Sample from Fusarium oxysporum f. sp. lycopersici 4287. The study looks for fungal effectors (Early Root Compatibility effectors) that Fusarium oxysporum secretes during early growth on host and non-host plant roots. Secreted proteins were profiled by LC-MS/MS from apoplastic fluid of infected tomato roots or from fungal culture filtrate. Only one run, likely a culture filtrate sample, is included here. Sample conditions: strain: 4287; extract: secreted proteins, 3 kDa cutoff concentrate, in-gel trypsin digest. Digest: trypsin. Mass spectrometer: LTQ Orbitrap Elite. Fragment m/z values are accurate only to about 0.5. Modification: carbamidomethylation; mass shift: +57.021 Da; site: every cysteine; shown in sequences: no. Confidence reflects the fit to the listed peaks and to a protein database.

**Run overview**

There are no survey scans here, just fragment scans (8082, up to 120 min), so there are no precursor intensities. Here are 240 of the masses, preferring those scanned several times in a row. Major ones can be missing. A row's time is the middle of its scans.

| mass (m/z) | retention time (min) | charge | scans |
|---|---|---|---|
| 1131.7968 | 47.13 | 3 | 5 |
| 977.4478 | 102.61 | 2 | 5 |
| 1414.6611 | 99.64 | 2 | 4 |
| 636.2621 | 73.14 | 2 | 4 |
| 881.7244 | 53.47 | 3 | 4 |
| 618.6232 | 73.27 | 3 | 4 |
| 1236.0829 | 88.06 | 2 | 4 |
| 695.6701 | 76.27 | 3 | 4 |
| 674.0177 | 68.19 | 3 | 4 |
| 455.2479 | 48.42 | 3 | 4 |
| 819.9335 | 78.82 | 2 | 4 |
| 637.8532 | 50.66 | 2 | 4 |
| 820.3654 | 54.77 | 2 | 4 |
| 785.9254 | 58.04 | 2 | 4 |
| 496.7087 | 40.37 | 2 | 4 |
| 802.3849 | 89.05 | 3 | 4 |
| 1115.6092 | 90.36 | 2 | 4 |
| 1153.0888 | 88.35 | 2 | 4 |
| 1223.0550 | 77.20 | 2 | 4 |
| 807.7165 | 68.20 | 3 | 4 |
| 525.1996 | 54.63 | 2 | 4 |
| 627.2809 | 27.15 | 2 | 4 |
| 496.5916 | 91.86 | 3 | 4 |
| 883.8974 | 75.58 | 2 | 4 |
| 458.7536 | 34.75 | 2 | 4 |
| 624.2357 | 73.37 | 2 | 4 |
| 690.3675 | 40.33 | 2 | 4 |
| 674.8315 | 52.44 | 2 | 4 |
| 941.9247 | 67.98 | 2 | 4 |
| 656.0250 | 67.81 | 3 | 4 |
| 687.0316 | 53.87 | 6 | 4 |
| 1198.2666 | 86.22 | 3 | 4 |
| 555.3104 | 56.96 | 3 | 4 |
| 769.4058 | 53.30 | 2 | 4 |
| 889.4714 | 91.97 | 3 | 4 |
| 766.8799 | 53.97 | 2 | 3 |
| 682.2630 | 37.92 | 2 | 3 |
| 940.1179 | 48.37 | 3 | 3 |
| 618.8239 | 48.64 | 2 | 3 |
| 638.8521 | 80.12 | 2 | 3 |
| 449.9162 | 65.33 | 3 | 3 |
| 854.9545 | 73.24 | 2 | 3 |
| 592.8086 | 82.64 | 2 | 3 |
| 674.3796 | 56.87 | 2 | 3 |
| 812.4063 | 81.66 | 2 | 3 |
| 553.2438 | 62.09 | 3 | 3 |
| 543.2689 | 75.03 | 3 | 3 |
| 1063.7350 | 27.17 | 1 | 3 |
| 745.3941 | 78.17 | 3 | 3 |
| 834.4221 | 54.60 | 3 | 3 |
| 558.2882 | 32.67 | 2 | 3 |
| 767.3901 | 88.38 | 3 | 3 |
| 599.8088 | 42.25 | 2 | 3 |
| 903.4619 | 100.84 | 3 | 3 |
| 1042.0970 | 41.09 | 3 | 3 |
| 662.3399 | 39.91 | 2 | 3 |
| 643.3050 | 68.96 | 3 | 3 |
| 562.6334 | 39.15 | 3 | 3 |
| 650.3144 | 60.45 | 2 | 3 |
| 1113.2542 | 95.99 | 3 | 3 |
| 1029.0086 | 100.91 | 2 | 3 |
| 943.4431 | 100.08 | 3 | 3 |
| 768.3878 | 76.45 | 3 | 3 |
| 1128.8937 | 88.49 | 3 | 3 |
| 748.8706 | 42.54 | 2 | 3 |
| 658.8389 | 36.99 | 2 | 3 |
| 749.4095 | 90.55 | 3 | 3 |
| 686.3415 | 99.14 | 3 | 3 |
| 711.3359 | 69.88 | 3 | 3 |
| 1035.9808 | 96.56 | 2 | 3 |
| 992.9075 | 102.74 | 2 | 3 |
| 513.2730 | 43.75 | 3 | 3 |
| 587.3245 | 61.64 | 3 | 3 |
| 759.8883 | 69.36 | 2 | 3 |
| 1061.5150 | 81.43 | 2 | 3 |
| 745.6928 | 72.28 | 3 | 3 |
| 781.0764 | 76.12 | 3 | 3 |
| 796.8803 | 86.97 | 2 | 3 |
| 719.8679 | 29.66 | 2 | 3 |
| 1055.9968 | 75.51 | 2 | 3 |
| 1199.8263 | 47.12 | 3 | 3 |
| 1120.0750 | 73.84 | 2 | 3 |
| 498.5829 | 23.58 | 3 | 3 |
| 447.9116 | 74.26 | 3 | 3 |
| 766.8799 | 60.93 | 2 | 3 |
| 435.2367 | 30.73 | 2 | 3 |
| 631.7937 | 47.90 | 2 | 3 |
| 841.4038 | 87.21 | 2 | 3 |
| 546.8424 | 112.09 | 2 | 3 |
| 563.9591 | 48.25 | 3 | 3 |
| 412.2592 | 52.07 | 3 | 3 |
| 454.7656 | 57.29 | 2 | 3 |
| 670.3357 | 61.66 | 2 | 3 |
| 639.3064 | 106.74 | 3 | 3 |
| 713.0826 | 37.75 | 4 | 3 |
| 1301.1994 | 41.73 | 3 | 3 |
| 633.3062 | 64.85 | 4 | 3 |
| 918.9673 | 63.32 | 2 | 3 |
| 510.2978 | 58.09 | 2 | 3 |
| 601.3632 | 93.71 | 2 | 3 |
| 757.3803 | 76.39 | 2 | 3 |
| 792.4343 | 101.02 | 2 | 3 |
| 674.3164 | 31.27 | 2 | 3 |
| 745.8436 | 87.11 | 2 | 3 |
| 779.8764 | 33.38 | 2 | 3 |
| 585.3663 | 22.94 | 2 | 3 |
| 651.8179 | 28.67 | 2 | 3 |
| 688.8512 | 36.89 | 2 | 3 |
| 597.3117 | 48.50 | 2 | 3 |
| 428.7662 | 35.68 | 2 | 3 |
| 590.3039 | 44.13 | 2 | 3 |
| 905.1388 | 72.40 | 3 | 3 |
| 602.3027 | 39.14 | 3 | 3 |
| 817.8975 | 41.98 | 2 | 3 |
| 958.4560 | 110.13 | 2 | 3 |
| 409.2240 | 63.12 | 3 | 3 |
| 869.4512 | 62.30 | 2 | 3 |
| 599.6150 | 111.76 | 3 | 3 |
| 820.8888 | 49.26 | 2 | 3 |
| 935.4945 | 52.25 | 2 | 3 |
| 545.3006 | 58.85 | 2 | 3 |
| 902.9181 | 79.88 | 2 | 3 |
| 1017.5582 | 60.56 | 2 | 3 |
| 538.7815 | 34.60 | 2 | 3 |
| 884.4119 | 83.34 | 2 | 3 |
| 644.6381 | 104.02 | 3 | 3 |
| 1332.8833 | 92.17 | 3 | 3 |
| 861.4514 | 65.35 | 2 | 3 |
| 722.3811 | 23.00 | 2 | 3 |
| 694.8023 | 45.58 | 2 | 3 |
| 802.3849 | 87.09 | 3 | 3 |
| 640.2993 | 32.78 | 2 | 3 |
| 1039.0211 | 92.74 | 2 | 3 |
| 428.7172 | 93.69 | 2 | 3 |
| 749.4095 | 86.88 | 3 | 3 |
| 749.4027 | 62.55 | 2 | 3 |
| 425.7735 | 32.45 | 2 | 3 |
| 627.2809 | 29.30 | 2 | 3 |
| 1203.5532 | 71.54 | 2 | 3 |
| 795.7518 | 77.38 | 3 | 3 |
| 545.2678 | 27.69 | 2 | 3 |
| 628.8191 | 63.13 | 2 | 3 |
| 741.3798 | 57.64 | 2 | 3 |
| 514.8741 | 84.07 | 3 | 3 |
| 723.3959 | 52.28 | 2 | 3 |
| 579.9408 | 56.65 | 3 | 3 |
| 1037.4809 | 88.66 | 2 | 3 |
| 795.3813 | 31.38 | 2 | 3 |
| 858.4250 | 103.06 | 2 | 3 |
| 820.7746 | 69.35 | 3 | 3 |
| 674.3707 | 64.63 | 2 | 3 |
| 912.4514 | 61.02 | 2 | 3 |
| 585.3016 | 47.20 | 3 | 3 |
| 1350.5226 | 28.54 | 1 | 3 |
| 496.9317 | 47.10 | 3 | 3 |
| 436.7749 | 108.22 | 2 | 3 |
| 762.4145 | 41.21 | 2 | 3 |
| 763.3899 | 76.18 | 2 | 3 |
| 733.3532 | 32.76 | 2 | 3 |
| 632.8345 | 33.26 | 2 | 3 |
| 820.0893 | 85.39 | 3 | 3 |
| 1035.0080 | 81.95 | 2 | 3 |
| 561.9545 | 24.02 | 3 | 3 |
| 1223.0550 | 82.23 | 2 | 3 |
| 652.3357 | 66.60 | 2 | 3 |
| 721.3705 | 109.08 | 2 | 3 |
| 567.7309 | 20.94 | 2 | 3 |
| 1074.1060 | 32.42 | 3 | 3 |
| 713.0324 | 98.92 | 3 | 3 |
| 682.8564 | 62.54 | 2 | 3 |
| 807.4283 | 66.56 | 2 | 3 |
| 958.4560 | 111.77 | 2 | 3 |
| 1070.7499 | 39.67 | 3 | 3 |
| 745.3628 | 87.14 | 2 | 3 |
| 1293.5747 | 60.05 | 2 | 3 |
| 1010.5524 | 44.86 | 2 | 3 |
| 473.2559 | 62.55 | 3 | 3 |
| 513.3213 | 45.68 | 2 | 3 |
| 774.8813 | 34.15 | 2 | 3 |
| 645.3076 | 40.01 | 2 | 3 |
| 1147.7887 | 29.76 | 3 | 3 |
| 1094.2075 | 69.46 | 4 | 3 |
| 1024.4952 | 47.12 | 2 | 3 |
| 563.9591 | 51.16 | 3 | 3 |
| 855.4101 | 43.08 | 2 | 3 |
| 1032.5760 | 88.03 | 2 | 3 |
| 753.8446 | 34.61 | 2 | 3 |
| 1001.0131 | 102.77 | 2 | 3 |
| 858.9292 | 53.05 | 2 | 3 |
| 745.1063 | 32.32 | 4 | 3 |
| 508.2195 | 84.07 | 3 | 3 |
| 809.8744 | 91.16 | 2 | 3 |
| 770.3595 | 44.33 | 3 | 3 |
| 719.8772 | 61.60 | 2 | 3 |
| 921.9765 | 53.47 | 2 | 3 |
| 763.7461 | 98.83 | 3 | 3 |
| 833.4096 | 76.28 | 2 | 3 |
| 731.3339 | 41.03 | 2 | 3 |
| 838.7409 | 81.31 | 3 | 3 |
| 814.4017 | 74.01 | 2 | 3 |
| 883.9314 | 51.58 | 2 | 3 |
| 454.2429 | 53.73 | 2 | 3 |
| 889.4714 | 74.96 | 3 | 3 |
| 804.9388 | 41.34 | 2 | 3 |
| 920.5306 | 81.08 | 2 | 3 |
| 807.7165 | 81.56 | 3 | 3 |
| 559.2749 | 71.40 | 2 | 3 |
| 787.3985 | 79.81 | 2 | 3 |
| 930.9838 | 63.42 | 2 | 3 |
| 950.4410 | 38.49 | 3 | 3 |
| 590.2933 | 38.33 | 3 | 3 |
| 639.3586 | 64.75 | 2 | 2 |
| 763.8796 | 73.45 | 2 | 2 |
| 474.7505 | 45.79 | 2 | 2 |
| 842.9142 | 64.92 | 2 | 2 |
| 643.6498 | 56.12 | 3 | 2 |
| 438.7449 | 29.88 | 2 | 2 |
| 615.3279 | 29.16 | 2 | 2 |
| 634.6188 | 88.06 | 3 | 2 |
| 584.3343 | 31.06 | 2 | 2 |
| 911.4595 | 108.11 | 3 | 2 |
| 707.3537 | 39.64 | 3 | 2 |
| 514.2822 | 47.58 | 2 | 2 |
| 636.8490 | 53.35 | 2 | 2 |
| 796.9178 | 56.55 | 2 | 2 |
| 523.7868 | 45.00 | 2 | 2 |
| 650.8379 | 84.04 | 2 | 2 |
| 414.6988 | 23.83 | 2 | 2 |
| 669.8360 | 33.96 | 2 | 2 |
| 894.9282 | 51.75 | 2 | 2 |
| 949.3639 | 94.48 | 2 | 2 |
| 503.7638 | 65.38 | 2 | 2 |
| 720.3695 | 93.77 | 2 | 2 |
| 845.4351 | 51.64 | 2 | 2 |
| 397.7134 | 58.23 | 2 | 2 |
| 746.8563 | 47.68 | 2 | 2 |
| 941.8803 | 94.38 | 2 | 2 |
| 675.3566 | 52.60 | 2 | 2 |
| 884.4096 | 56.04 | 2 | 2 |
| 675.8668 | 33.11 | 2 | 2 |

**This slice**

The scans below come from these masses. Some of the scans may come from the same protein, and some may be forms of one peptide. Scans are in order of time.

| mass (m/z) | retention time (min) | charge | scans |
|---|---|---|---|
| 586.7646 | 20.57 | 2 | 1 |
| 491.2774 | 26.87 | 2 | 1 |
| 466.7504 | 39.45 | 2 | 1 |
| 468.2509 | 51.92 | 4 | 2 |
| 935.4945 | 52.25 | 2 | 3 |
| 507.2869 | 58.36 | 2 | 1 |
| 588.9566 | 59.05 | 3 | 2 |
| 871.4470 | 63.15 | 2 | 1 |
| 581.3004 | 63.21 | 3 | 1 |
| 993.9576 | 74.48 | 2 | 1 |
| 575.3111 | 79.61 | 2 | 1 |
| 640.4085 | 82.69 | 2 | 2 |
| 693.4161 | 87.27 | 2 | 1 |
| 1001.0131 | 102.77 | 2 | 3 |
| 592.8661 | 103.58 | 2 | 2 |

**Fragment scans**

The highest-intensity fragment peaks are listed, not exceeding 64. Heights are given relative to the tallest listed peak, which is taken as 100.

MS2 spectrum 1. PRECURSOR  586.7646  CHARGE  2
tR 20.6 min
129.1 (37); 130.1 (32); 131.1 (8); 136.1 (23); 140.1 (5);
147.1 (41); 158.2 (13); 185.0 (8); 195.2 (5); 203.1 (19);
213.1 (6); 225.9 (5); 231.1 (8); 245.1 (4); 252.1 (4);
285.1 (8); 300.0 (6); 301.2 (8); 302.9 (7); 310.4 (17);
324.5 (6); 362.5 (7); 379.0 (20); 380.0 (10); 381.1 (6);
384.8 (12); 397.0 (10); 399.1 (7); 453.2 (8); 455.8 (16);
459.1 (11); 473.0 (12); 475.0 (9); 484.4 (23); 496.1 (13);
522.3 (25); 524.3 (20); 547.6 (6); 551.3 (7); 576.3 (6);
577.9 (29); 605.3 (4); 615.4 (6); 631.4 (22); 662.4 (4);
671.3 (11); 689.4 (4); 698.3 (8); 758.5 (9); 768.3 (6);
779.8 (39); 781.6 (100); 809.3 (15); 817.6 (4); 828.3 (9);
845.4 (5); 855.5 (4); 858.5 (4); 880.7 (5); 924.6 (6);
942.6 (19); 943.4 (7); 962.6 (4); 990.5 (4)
Annotation: 147.1 is y1 +K, 310.4 is y2 +Y, 484.4 is y4 +SS, 631.4 is y5 +F, 768.3 is y6 +H, 384.8 is y6++, 855.5 is y7 +S, 942.6 is y8 +S, 522.3 is y9++ +T, 231.1 is b2 +ET, 689.4 is b6, 129.1 is y1-H2O, 924.6 is y8-H2O, 213.1 is b2-H2O, 524.3 is b5-H2O, 671.3 is b6-H2O, 758.5 is b7-H2O, 845.4 is b8-H2O, 203.1 is a2, 577.9 is prec-H2O++, 136.1 is Imm-Y, 943.4 is y8 isotope
Likeliest peptide: ETSSHFSSYK (confident, 99%)
Source protein: Uncharacterized protein (FOXG_09565, A0A0J9VCR5)

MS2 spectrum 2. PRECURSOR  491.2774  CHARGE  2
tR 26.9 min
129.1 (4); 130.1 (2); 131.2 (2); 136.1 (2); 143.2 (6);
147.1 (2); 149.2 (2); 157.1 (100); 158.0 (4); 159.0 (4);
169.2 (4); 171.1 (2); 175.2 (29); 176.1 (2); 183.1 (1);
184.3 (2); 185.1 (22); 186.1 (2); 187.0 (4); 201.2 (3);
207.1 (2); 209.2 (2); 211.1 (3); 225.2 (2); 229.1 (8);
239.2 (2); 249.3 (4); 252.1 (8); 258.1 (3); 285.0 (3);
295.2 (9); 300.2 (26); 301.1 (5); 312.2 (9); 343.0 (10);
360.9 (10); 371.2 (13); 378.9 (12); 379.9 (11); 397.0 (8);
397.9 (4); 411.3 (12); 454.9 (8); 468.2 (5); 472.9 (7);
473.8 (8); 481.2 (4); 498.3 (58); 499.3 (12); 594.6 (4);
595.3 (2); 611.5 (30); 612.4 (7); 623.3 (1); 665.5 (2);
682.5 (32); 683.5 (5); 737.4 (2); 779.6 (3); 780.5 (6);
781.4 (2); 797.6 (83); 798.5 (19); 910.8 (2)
Annotation: 175.2 is y1 +R, 312.2 is y2 +H, 411.3 is y3 +V, 498.3 is y4 +S, 611.5 is y5 +I, 682.5 is y6 +A, 797.6 is y7 +D, 185.1 is b2 +AI, 300.2 is b3 +D, 371.2 is b4 +A, 295.2 is y2-NH3, 481.2 is y4-NH3, 665.5 is y6-NH3, 780.5 is y7-NH3, 157.1 is a2 or y1-H2O, 499.3 is y4 isotope, 612.4 is y5 isotope, 683.5 is y6 isotope, 781.4 is y7-NH3 isotope, 798.5 is y7 isotope
Likeliest peptide: AIDAISVHR (confident, 99%)
Source protein: mannan endo-1,4-beta-mannosidase (FOXG_14629, A0A0J9VYV8)

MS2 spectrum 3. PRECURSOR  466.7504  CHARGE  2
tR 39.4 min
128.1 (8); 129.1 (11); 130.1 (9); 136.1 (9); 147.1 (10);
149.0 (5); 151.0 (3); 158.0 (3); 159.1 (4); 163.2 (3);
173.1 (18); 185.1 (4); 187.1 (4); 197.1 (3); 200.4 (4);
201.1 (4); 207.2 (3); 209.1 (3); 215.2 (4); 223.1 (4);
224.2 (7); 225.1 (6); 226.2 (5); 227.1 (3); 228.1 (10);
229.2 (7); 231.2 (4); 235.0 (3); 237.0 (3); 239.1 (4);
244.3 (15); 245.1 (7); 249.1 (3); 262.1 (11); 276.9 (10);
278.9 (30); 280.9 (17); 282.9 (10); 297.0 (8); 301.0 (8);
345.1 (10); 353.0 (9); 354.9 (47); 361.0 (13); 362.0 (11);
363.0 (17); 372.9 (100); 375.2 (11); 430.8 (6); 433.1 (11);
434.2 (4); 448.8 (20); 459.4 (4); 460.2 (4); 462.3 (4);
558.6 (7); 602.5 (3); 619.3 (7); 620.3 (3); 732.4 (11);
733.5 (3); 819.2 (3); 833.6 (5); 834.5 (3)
Annotation: 147.1 is y1 +K, 262.1 is y2 +D, 375.2 is y3 +I, 619.3 is y5 +DE, 732.4 is y6 +L, 201.1 is b2 +VT, 129.1 is y1-H2O, 173.1 is a2, 620.3 is y5 isotope, 733.5 is y6 isotope
Likeliest peptide: VTLDEIDK (probable, 85%); or something unlisted (unlikely, 15%)
Source protein: mannan endo-1,4-beta-mannosidase (FOXG_14629, A0A0J9VYV8)

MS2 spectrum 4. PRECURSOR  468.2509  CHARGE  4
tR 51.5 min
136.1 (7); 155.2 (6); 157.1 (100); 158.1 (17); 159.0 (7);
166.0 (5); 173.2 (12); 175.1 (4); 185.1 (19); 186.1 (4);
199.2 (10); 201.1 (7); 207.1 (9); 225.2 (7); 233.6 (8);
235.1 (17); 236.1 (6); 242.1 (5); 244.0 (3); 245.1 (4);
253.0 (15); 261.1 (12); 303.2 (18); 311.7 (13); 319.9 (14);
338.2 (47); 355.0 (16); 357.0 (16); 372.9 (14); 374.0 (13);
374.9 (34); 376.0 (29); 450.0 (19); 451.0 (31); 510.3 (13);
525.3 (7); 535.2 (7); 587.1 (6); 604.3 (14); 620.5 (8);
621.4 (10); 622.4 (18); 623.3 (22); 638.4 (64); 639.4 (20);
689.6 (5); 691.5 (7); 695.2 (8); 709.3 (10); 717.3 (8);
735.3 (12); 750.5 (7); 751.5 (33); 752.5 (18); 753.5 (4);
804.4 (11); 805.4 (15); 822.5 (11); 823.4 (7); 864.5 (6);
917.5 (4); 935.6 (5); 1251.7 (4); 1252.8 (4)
Annotation: 303.2 is y2 +RK, 233.6 is y3++ +Y, 638.4 is y5 +GD, 319.9 is y5++, 751.5 is y6 +I, 864.5 is y7 +L, 1251.7 is y11, 695.2 is y12++ +H, 185.1 is b2 +AI, 805.4 is b8, 157.1 is a2, 136.1 is Imm-Y, 639.4 is y5 isotope, 752.5 is y6 isotope
Likeliest peptide: AIISPHDANSLIGDYRK (confident, 99%)
Source protein: mannan endo-1,4-beta-mannosidase (FOXG_14629, A0A0J9VYV8)

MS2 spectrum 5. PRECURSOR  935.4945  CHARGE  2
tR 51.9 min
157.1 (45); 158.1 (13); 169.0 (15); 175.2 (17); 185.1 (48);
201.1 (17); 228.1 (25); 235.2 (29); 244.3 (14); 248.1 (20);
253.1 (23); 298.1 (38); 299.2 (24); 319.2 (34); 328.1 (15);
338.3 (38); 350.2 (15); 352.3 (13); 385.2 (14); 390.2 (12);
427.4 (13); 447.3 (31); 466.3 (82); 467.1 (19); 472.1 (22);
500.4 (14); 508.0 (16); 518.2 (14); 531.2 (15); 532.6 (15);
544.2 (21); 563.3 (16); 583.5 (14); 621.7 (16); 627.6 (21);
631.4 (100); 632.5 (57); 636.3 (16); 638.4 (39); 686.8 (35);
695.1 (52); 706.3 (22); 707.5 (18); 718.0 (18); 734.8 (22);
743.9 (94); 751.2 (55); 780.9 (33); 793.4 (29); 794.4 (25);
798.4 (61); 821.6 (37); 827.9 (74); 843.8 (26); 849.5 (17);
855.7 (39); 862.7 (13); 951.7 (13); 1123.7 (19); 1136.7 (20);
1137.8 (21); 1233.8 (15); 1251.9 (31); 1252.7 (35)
The same neutral mass as scan 4, at another charge and at about the same time. Recurring here: scan 4's b2, y5, y6, y11 and y12++.
Annotation: 466.3 is y3 +YRK, 638.4 is y5 +GD, 751.2 is y6 +I, 951.7 is y8 +SL, 1136.7 is y10 +AN, 1251.9 is y11 +D, 695.1 is y12++ +H, 843.8 is y15++ +ISP, 185.1 is b2 +AI, 298.1 is b3 +I, 385.2 is b4 +S, 563.3 is y4-H2O, 157.1 is a2, 706.3 is a7, 467.1 is y3 isotope
Likeliest peptide: AIISPHDANSLIGDYRK (confident, 99%)
Source protein: mannan endo-1,4-beta-mannosidase (FOXG_14629, A0A0J9VYV8)

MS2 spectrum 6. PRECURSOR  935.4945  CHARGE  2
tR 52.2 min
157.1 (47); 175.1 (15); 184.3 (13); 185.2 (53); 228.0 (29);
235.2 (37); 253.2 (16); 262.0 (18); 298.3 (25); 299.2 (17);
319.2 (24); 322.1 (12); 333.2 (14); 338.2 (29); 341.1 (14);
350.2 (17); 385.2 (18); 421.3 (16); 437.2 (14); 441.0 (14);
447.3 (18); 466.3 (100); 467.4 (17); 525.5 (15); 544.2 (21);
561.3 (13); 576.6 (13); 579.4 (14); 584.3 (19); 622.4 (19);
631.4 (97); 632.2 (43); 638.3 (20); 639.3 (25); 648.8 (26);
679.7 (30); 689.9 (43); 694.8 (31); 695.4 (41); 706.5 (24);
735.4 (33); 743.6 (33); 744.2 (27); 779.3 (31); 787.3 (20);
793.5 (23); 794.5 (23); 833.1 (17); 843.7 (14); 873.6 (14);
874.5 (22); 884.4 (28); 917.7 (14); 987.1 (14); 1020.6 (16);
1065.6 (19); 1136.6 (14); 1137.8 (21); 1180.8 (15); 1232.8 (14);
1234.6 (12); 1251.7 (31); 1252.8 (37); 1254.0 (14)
The same precursor as scan 5 and at about the same time. Shared peaks include that scan's b3, b4, y3, y5, y10, y11, y12++ and y15++.
Annotation: 466.3 is y3 +YRK, 638.3 is y5 +GD, 1065.6 is y9, 1136.6 is y10 +A, 1251.7 is y11 +D, 694.8 is y12++ +H, 743.6 is y13++ +P, 843.7 is y15++ +IS, 185.2 is b2 +AI, 298.3 is b3 +I, 385.2 is b4 +S, 1232.8 is b12, 1234.6 is y11-NH3, 157.1 is a2, 706.5 is a7, 787.3 is b8-H2O or y14++, 467.4 is y3 isotope
Likeliest peptide: AIISPHDANSLIGDYRK (confident, 99%)
Source protein: mannan endo-1,4-beta-mannosidase (FOXG_14629, A0A0J9VYV8)

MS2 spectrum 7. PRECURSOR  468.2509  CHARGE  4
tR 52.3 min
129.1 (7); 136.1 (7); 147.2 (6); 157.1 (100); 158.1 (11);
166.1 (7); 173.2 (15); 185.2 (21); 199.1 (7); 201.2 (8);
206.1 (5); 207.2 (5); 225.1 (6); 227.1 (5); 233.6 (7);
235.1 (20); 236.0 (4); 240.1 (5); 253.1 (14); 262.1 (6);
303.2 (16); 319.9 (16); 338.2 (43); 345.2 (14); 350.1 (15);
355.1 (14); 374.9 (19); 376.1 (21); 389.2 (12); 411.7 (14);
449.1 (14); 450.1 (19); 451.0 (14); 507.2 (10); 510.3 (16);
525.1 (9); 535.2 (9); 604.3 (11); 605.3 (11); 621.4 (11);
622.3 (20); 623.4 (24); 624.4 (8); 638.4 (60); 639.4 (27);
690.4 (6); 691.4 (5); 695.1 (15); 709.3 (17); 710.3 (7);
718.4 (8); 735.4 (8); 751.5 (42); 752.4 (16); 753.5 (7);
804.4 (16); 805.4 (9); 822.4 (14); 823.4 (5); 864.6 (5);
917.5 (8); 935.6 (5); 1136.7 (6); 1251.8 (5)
The same precursor as scan 4. Shared peaks include that scan's b2, y2, y5, y5++, y6, y7, y11 and y12++.
Annotation: 147.2 is y1 +K, 303.2 is y2 +R, 638.4 is y5 +GDY, 319.9 is y5++, 751.5 is y6 +I, 864.6 is y7 +L, 1136.7 is y10 +ANS, 1251.8 is y11 +D, 695.1 is y12++ +H, 185.2 is b2 +AI, 129.1 is y1-H2O, 621.4 is y5-NH3, 157.1 is a2, 525.1 is y14+++ or y9-NH3++, 136.1 is Imm-Y, 639.4 is y5 isotope, 752.4 is y6 isotope
Likeliest peptide: AIISPHDANSLIGDYRK (confident, 99%)
Source protein: mannan endo-1,4-beta-mannosidase (FOXG_14629, A0A0J9VYV8)

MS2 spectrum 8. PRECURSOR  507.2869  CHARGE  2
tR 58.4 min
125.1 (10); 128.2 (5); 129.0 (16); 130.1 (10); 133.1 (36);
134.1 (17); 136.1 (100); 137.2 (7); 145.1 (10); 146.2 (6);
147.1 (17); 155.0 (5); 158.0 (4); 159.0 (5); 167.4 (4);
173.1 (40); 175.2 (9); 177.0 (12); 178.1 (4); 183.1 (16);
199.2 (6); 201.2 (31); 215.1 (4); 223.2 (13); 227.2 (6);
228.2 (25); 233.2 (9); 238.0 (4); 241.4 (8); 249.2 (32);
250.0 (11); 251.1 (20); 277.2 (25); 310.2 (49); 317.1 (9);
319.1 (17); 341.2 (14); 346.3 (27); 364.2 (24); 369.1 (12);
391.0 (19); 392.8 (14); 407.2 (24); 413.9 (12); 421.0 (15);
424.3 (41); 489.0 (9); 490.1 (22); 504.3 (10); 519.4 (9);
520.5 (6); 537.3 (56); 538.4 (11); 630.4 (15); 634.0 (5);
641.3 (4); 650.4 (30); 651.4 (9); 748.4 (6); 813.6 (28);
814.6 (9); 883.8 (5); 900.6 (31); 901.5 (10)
Annotation: 147.1 is y1 +K, 310.2 is y2 +Y, 424.3 is y3 +N, 537.3 is y4 +L, 650.4 is y5 +I, 813.6 is y6 +Y, 900.6 is y7 +S, 201.2 is b2 +LS, 364.2 is b3 +Y, 129.0 is y1-H2O, 183.1 is b2-H2O, 346.3 is b3-H2O, 173.1 is a2, 407.2 is y3-NH3 or y6++, 136.1 is Imm-Y, 538.4 is y4 isotope, 651.4 is y5 isotope, 814.6 is y6 isotope, 901.5 is y7 isotope
Likeliest peptide: LSYILNYK (confident, 99%)
Source protein: mannan endo-1,4-beta-mannosidase (FOXG_14629, A0A0J9VYV8)

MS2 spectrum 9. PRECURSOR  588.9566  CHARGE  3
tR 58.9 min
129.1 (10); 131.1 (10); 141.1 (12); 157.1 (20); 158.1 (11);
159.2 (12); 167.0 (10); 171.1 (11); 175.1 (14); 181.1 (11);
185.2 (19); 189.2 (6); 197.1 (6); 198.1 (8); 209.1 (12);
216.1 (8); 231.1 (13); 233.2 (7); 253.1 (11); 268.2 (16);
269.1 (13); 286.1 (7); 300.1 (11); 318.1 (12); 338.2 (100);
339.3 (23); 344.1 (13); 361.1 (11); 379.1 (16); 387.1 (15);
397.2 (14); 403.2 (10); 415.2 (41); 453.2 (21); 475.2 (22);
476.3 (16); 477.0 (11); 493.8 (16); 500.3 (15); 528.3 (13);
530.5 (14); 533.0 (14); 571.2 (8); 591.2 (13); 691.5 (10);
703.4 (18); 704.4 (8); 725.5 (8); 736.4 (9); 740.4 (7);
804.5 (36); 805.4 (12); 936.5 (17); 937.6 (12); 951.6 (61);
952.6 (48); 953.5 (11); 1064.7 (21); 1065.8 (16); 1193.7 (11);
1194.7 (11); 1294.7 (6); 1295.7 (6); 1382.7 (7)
Annotation: 175.1 is y1 +R, 338.2 is y2 +Y, 453.2 is y3 +D, 703.4 is y5 +LH, 804.5 is y6 +T, 951.6 is y7 +F, 318.1 is y7+++, 1064.7 is y8 +I, 533.0 is y8++, 1193.7 is y9 +E, 691.5 is y11++ +ST, 740.4 is y12++ +P, 493.8 is y12+++, 159.2 is b2 +AS, 157.1 is y1-H2O, 141.1 is b2-H2O, 131.1 is a2, 704.4 is y5 isotope, 805.4 is y6 isotope, 1065.8 is y8 isotope
Likeliest peptide: ASQPSTEIFTLHDYR (confident, 99%)
Source protein: Alkaline phosphatase (FOXG_02340, A0A0J9UEK4)

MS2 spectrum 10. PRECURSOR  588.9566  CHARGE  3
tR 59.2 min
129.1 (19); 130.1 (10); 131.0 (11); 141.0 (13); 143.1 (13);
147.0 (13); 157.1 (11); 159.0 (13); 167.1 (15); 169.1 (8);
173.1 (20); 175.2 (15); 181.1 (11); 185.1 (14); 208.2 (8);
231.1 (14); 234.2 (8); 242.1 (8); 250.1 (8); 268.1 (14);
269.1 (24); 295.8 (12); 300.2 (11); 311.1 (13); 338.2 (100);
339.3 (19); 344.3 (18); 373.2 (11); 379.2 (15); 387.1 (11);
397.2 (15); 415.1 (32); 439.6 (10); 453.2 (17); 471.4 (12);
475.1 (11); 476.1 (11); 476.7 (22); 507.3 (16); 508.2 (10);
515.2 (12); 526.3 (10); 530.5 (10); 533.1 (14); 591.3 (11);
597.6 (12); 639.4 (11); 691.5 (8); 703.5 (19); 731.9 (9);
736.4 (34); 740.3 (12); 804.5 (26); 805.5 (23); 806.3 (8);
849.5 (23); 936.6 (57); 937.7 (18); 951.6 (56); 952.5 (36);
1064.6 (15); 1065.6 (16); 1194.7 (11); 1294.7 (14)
The same precursor as scan 9 and at about the same time. Recurring here: that scan's y2, y3, y5, y6, y7, y8, y8++ and y11++.
Annotation: 175.2 is y1 +R, 338.2 is y2 +Y, 453.2 is y3 +D, 295.8 is y4++ +H, 703.5 is y5 +L, 804.5 is y6 +T, 951.6 is y7 +F, 1064.6 is y8 +I, 533.1 is y8++, 597.6 is y9++ +E, 1294.7 is y10 +T, 691.5 is y11++ +S, 471.4 is b5, 141.0 is b2-H2O, 952.5 is y7 isotope
Likeliest peptide: ASQPSTEIFTLHDYR (confident, 99%)
Source protein: Alkaline phosphatase (FOXG_02340, A0A0J9UEK4)

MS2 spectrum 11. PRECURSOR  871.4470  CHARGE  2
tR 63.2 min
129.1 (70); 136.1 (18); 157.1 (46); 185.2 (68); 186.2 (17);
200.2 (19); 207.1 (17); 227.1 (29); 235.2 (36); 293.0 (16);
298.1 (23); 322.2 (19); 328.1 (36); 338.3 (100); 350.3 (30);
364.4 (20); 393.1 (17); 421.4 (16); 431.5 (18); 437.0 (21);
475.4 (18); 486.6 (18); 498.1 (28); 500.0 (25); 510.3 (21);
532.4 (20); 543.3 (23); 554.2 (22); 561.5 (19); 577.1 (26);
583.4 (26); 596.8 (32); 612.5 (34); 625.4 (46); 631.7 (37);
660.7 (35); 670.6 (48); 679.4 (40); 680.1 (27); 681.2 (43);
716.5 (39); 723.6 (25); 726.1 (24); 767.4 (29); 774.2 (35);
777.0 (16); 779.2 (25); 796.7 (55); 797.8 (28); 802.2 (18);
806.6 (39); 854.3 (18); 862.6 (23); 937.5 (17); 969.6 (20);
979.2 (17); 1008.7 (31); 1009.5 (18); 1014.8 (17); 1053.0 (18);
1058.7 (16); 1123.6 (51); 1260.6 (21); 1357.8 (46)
Relative to scan 5, the neutral mass is about 128.10 Da lighter. Recurring here: that scan's b2. Shifted by that mass: scan 5's y3 to 338.3 (y2 here), y5 to 510.3 (y4 here), y10 to 1008.7 (y9 here), y11 to 1123.6 (y10 here).
Annotation: 338.3 is y2 +YR, 510.3 is y4 +GD, 937.5 is y8, 1008.7 is y9 +A, 1123.6 is y10 +D, 1260.6 is y11 +H, 1357.8 is y12 +P, 679.4 is y12++, 185.2 is b2 +AI, 716.5 is b7-H2O, 157.1 is a2 or y1-H2O, 862.6 is prec-H2O++, 136.1 is Imm-Y
Likeliest peptide: AIISPHDANSLIGDYR (confident, 99%)
Source protein: mannan endo-1,4-beta-mannosidase (FOXG_14629, A0A0J9VYV8)

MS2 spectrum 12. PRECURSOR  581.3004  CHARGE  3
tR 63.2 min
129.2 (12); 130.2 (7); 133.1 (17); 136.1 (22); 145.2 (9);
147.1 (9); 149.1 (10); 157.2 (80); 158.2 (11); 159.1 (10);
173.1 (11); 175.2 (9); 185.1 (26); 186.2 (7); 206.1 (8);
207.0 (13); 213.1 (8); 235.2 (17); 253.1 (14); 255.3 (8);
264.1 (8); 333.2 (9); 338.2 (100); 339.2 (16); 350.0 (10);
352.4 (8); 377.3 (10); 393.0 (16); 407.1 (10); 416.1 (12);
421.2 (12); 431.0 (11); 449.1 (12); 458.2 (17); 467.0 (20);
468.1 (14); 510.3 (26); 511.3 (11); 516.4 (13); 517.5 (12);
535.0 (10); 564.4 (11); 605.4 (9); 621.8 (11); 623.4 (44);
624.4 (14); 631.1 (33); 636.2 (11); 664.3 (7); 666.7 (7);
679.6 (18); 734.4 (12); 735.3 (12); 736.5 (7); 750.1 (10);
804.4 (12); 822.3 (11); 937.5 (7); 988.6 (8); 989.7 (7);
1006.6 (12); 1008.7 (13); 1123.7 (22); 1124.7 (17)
Same neutral mass as scan 11, in a different charge state and at about the same time. Shared peaks include that scan's b2, y2, y4, y8, y9, y10 and y12++.
Annotation: 175.2 is y1 +R, 338.2 is y2 +Y, 510.3 is y4 +GD, 623.4 is y5 +I, 937.5 is y8 +NSL, 1008.7 is y9 +A, 1123.7 is y10 +D, 631.1 is y11++ +H, 679.6 is y12++ +P, 185.1 is b2 +AI, 734.4 is b7, 1006.6 is b10 +ANS, 988.6 is b10-H2O, 157.2 is a2 or y1-H2O, 136.1 is Imm-Y, 511.3 is y4 isotope, 624.4 is y5 isotope, 1124.7 is y10 isotope
Likeliest peptide: AIISPHDANSLIGDYR (confident, 99%)
Source protein: mannan endo-1,4-beta-mannosidase (FOXG_14629, A0A0J9VYV8)

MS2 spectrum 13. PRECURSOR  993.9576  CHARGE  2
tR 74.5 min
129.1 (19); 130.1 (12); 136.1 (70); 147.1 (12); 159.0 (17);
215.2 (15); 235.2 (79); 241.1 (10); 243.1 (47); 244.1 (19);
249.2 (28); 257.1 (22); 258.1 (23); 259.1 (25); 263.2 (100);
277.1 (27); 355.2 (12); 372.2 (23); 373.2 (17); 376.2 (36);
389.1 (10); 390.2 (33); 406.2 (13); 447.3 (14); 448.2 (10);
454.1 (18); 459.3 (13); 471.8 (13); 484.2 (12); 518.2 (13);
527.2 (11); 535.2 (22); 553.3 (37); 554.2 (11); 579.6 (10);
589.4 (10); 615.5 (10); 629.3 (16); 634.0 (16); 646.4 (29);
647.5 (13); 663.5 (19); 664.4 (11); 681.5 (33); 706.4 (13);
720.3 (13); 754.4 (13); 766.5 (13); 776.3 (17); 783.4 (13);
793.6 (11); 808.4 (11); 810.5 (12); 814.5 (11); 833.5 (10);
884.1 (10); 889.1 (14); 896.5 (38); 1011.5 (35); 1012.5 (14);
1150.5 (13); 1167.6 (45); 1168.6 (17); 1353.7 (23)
Annotation: 147.1 is y1 +K, 390.2 is y3 +DQ, 553.3 is y4 +Y, 681.5 is y5 +Q, 896.5 is y7 +SQ, 1011.5 is y8 +D, 1167.6 is y10 +GV, 1353.7 is y11 +W, 263.2 is b2 +VY, 376.2 is b3 +L, 258.1 is y2-NH3, 372.2 is y3-H2O, 535.2 is y4-H2O, 235.2 is a2, 136.1 is Imm-Y, 159.0 is Imm-W, 554.2 is y4 isotope, 1012.5 is y8 isotope, 1168.6 is y10 isotope
Likeliest peptide: VYLEEWGVDSQQYDQK (confident, 99%)
Source protein: mannan endo-1,4-beta-mannosidase (FOXG_14629, A0A0J9VYV8)

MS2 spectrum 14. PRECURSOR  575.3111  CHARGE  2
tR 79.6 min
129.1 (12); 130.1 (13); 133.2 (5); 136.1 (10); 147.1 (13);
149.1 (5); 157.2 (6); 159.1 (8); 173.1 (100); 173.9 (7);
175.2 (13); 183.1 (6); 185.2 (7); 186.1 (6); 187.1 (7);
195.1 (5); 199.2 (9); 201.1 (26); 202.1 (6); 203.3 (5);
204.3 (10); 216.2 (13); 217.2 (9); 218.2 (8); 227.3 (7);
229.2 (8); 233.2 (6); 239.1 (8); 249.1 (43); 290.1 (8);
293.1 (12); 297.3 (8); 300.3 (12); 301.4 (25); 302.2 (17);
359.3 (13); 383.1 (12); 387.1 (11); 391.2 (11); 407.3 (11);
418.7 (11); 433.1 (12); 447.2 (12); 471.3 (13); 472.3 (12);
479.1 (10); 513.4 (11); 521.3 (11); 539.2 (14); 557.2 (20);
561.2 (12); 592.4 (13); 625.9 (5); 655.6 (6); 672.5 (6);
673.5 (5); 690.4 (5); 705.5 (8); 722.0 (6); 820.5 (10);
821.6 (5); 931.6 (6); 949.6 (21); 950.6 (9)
Annotation: 147.1 is y1 +K, 407.3 is y3 +FI, 521.3 is y4 +N, 592.4 is y5 +A, 705.5 is y6 +L, 820.5 is y7 +D, 949.6 is y8 +E, 201.1 is b2 +TV, 129.1 is y1-H2O, 130.1 is y1-NH3, 931.6 is y8-H2O, 183.1 is b2-H2O, 173.1 is a2, 821.6 is y7 isotope, 950.6 is y8 isotope
Likeliest peptide: TVEDLANFIK (confident, 99%)
Source protein: Protein disulfide-isomerase (FOXG_00140, A0A0J9U3U0)

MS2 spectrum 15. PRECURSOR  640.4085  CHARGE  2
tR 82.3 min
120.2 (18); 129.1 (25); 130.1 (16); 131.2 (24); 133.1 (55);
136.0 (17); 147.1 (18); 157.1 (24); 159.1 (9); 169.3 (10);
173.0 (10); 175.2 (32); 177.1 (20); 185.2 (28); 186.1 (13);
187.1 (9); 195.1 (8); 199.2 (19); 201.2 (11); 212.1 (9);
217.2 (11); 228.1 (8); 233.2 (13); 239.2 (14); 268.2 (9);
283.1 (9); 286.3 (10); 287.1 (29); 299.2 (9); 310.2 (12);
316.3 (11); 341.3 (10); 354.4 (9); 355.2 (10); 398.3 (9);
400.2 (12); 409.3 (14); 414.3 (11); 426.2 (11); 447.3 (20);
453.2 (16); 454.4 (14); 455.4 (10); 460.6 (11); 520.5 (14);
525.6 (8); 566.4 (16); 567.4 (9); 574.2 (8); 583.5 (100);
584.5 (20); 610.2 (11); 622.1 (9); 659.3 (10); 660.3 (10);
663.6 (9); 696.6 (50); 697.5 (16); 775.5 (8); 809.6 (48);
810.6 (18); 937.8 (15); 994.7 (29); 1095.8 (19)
Annotation: 175.2 is y1 +R, 583.5 is y5, 696.6 is y6 +I, 809.6 is y7 +I, 937.8 is y8 +Q, 994.7 is y9 +G, 1095.8 is y10 +T, 185.2 is b2 +LA, 286.3 is b3 +T, 268.2 is b3-H2O, 566.4 is b6-H2O, 810.6 is y7 isotope
Likeliest peptide: LATGQIIPVLVR (confident, 99%)
Source protein: Phosphomutase PMU1 (FOXG_13658, A0A0J9VVZ8)

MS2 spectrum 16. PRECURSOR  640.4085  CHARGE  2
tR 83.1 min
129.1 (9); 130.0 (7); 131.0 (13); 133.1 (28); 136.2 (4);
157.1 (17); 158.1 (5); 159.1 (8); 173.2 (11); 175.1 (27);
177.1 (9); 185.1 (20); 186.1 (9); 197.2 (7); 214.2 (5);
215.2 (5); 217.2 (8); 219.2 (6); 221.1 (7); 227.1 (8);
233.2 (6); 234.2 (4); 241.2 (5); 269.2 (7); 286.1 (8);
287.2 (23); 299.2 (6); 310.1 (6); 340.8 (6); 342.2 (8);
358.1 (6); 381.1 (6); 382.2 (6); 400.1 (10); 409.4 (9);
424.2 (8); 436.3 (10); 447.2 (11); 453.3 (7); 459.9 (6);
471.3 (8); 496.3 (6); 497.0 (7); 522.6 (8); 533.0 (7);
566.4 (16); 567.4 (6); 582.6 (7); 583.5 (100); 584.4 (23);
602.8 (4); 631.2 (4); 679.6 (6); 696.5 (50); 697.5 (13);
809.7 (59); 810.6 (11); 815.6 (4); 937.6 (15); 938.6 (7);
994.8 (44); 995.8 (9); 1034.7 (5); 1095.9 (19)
Same precursor as scan 15. Recurring here: that scan's b3, y1, y5, y6, y7, y8, y9 and y10.
Annotation: 175.1 is y1 +R, 583.5 is y5, 696.5 is y6 +I, 809.7 is y7 +I, 937.6 is y8 +Q, 994.8 is y9 +G, 1095.9 is y10 +T, 185.1 is b2 +LA, 286.1 is b3 +T, 471.3 is b5 +GQ, 697.5 is b7 +II, 453.3 is b5-H2O, 157.1 is y1-H2O or a2, 566.4 is b6-H2O or y5-NH3, 810.6 is y7 isotope, 938.6 is y8 isotope, 995.8 is y9 isotope
Likeliest peptide: LATGQIIPVLVR (confident, 99%)
Source protein: Phosphomutase PMU1 (FOXG_13658, A0A0J9VVZ8)

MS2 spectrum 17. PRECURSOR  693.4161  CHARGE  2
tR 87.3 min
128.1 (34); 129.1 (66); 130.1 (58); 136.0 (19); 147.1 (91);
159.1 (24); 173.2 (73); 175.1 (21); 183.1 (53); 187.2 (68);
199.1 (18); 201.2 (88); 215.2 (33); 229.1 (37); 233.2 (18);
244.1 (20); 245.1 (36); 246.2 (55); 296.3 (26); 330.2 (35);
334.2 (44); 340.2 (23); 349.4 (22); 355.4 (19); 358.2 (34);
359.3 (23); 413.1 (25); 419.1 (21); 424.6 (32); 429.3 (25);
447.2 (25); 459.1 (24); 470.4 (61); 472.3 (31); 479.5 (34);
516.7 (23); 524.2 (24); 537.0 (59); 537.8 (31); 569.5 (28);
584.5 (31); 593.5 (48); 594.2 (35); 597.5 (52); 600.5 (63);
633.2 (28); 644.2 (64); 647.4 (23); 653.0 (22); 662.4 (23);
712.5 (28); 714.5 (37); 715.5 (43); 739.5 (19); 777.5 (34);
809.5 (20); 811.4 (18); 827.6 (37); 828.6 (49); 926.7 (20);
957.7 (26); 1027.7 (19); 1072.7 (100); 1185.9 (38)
Compared with scan 3, this peptide measures about 453.33 Da heavier. Recurring here: scan 3's b2 and y1. Moved by the same mass: that scan's y2 to 715.5 (y6 here), y3 to 828.6 (y7 here), y5 to 1072.7 (y9 here), y6 to 1185.9 (y10 here).
Annotation: 147.1 is y1 +K, 246.2 is y2 +V, 359.3 is y3 +L, 472.3 is y4 +L, 600.5 is y5 +K, 715.5 is y6 +D, 828.6 is y7 +I, 957.7 is y8 +E, 479.5 is y8++, 1072.7 is y9 +D, 537.0 is y9++, 1185.9 is y10 +L, 593.5 is y10++, 644.2 is y11++ +T, 201.2 is b2 +VT, 429.3 is b4 +LD, 1027.7 is b9, 129.1 is y1-H2O, 349.4 is y6-H2O++, 183.1 is b2-H2O, 296.3 is b3-H2O, 173.2 is a2
Likeliest peptide: VTLDEIDKLLVK (confident, 99%)
Source protein: mannan endo-1,4-beta-mannosidase (FOXG_14629, A0A0J9VYV8)

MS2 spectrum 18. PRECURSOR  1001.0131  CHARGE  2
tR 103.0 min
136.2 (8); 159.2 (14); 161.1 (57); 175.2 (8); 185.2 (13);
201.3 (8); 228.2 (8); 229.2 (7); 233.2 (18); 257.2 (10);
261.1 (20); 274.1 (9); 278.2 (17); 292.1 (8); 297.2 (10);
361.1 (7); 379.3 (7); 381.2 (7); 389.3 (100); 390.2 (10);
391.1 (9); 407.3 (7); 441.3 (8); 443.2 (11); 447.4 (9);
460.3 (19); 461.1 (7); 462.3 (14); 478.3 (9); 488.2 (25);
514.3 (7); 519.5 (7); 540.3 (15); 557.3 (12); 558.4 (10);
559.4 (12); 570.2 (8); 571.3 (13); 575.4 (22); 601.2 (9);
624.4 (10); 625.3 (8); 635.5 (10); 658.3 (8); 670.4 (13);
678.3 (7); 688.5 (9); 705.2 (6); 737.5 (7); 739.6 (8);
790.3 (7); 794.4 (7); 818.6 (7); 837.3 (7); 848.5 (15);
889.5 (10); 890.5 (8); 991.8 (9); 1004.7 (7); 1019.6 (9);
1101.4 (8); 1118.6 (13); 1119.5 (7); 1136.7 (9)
Annotation: 175.2 is y1 +R, 389.3 is y3 +DV, 519.5 is y8++, 601.2 is y9++ +Y, 361.1 is b3 +WSS, 462.3 is b4 +T, 575.4 is b5 +L, 1019.6 is y8-H2O, 557.3 is b5-H2O, 274.1 is b2 or y2, 136.2 is Imm-Y, 390.2 is y3 isotope
Likeliest peptide: WSSTLPEYLRLEHDVR (possible, 60%); or something unlisted (possible, 40%)
Source protein: Gal4 dimerisation domain-containing protein (FOXG_22842, A0A0J9WW18), if the peptide is right

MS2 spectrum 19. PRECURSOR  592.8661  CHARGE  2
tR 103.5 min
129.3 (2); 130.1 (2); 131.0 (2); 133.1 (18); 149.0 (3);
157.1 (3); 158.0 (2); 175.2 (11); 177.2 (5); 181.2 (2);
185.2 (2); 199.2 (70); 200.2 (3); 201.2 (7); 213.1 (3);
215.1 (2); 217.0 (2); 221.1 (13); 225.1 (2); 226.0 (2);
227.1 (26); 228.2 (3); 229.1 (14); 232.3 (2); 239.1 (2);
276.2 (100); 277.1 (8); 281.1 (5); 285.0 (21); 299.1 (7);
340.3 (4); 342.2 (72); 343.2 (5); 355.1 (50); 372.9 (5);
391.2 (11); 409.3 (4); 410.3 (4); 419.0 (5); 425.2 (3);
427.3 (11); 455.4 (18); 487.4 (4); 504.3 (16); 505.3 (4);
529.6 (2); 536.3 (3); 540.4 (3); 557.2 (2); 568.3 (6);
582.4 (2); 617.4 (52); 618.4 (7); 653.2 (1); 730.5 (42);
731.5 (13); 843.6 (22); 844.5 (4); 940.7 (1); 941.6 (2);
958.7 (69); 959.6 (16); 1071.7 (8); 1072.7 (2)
Annotation: 175.2 is y1 +R, 276.2 is y2 +T, 391.2 is y3 +D, 504.3 is y4 +L, 617.4 is y5 +I, 730.5 is y6 +I, 843.6 is y7 +L, 958.7 is y8 +D, 1071.7 is y9 +L, 536.3 is y9++, 227.1 is b2 +LL, 342.2 is b3 +D, 455.4 is b4 +L, 568.3 is b5 +I, 157.1 is y1-H2O, 487.4 is y4-NH3, 941.6 is y8-NH3, 199.2 is a2, 427.3 is a4, 540.4 is a5, 505.3 is y4 isotope, 618.4 is y5 isotope, 731.5 is y6 isotope, 844.5 is y7 isotope, 959.6 is y8 isotope, 1072.7 is y9 isotope
Likeliest peptide: LLDLIILDTR (confident, 99%)
Source protein: Alkaline phosphatase (FOXG_02340, A0A0J9UEK4)

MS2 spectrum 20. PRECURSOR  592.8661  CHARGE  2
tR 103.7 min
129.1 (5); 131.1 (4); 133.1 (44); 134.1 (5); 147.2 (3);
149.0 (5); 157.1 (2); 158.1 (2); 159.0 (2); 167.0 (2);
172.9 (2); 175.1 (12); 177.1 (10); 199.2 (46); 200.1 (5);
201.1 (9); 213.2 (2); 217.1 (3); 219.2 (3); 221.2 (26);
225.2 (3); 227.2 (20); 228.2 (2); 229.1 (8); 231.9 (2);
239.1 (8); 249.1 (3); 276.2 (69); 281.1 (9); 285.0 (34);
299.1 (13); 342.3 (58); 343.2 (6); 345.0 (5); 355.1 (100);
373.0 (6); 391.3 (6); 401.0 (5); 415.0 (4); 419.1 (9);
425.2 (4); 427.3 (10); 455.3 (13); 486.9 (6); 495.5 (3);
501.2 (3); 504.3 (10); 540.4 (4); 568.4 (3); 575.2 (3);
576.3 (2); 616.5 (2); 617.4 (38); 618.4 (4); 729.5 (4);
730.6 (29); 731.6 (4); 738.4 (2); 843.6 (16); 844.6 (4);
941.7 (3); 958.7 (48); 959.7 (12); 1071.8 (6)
Same precursor as scan 19 and at about the same time. Recurring here: that scan's y2, y3, y4, y5, y6, y7, y8 and y9.
Annotation: 175.1 is y1 +R, 276.2 is y2 +T, 391.3 is y3 +D, 504.3 is y4 +L, 617.4 is y5 +I, 730.6 is y6 +I, 843.6 is y7 +L, 958.7 is y8 +D, 1071.8 is y9 +L, 227.2 is b2 +LL, 342.3 is b3 +D, 455.3 is b4 +L, 568.4 is b5 +I, 157.1 is y1-H2O, 158.1 is y1-NH3, 941.7 is y8-NH3, 199.2 is a2, 427.3 is a4, 540.4 is a5, 618.4 is y5 isotope, 731.6 is y6 isotope, 844.6 is y7 isotope, 959.7 is y8 isotope
Likeliest peptide: LLDLIILDTR (confident, 99%)
Source protein: Alkaline phosphatase (FOXG_02340, A0A0J9UEK4)

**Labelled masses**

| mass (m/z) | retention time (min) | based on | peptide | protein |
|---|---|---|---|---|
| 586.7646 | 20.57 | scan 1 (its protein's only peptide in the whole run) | ETSSHFSSYK | Uncharacterized protein (A0A0J9VCR5) (rests on one peptide) |
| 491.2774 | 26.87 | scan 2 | AIDAISVHR | mannan endo-1,4-beta-mannosidase (A0A0J9VYV8) |
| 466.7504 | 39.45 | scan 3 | VTLDEIDK | mannan endo-1,4-beta-mannosidase (A0A0J9VYV8) |
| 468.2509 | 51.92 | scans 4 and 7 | AIISPHDANSLIGDYRK | mannan endo-1,4-beta-mannosidase (A0A0J9VYV8) |
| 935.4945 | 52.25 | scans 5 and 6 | AIISPHDANSLIGDYRK | mannan endo-1,4-beta-mannosidase (A0A0J9VYV8) |
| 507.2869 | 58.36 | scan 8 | LSYILNYK | mannan endo-1,4-beta-mannosidase (A0A0J9VYV8) |
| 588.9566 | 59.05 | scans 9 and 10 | ASQPSTEIFTLHDYR | Alkaline phosphatase (A0A0J9UEK4) |
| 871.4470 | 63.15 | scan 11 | AIISPHDANSLIGDYR | mannan endo-1,4-beta-mannosidase (A0A0J9VYV8) |
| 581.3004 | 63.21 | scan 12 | AIISPHDANSLIGDYR | mannan endo-1,4-beta-mannosidase (A0A0J9VYV8) |
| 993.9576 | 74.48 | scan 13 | VYLEEWGVDSQQYDQK | mannan endo-1,4-beta-mannosidase (A0A0J9VYV8) |
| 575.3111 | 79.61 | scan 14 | TVEDLANFIK | Protein disulfide-isomerase (A0A0J9U3U0) |
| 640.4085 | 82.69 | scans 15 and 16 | LATGQIIPVLVR | Phosphomutase PMU1 (A0A0J9VVZ8) |
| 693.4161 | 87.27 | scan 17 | VTLDEIDKLLVK | mannan endo-1,4-beta-mannosidase (A0A0J9VYV8) |
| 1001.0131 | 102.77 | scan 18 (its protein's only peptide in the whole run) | WSSTLPEYLRLEHDVR (uncertain) | Gal4 dimerisation domain-containing protein (A0A0J9WW18), if the peptide is right (rests on one peptide) |
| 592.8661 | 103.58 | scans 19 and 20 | LLDLIILDTR | Alkaline phosphatase (A0A0J9UEK4) |

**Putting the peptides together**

- Scans 2, 3, 4, 5, 6, 7, 8, 11, 12, 13 and 17: 7 peptides of mannan endo-1,4-beta-mannosidase (FOXG_14629, A0A0J9VYV8). These scans cover residues 91-102, 110-126, 152-159, 242-250 and 274-289 of its 362 residues.
- Scans 9, 10, 19 and 20: 2 peptides of Alkaline phosphatase (FOXG_02340, A0A0J9UEK4). These scans cover residues 243-257 and 352-361 of its 626 residues.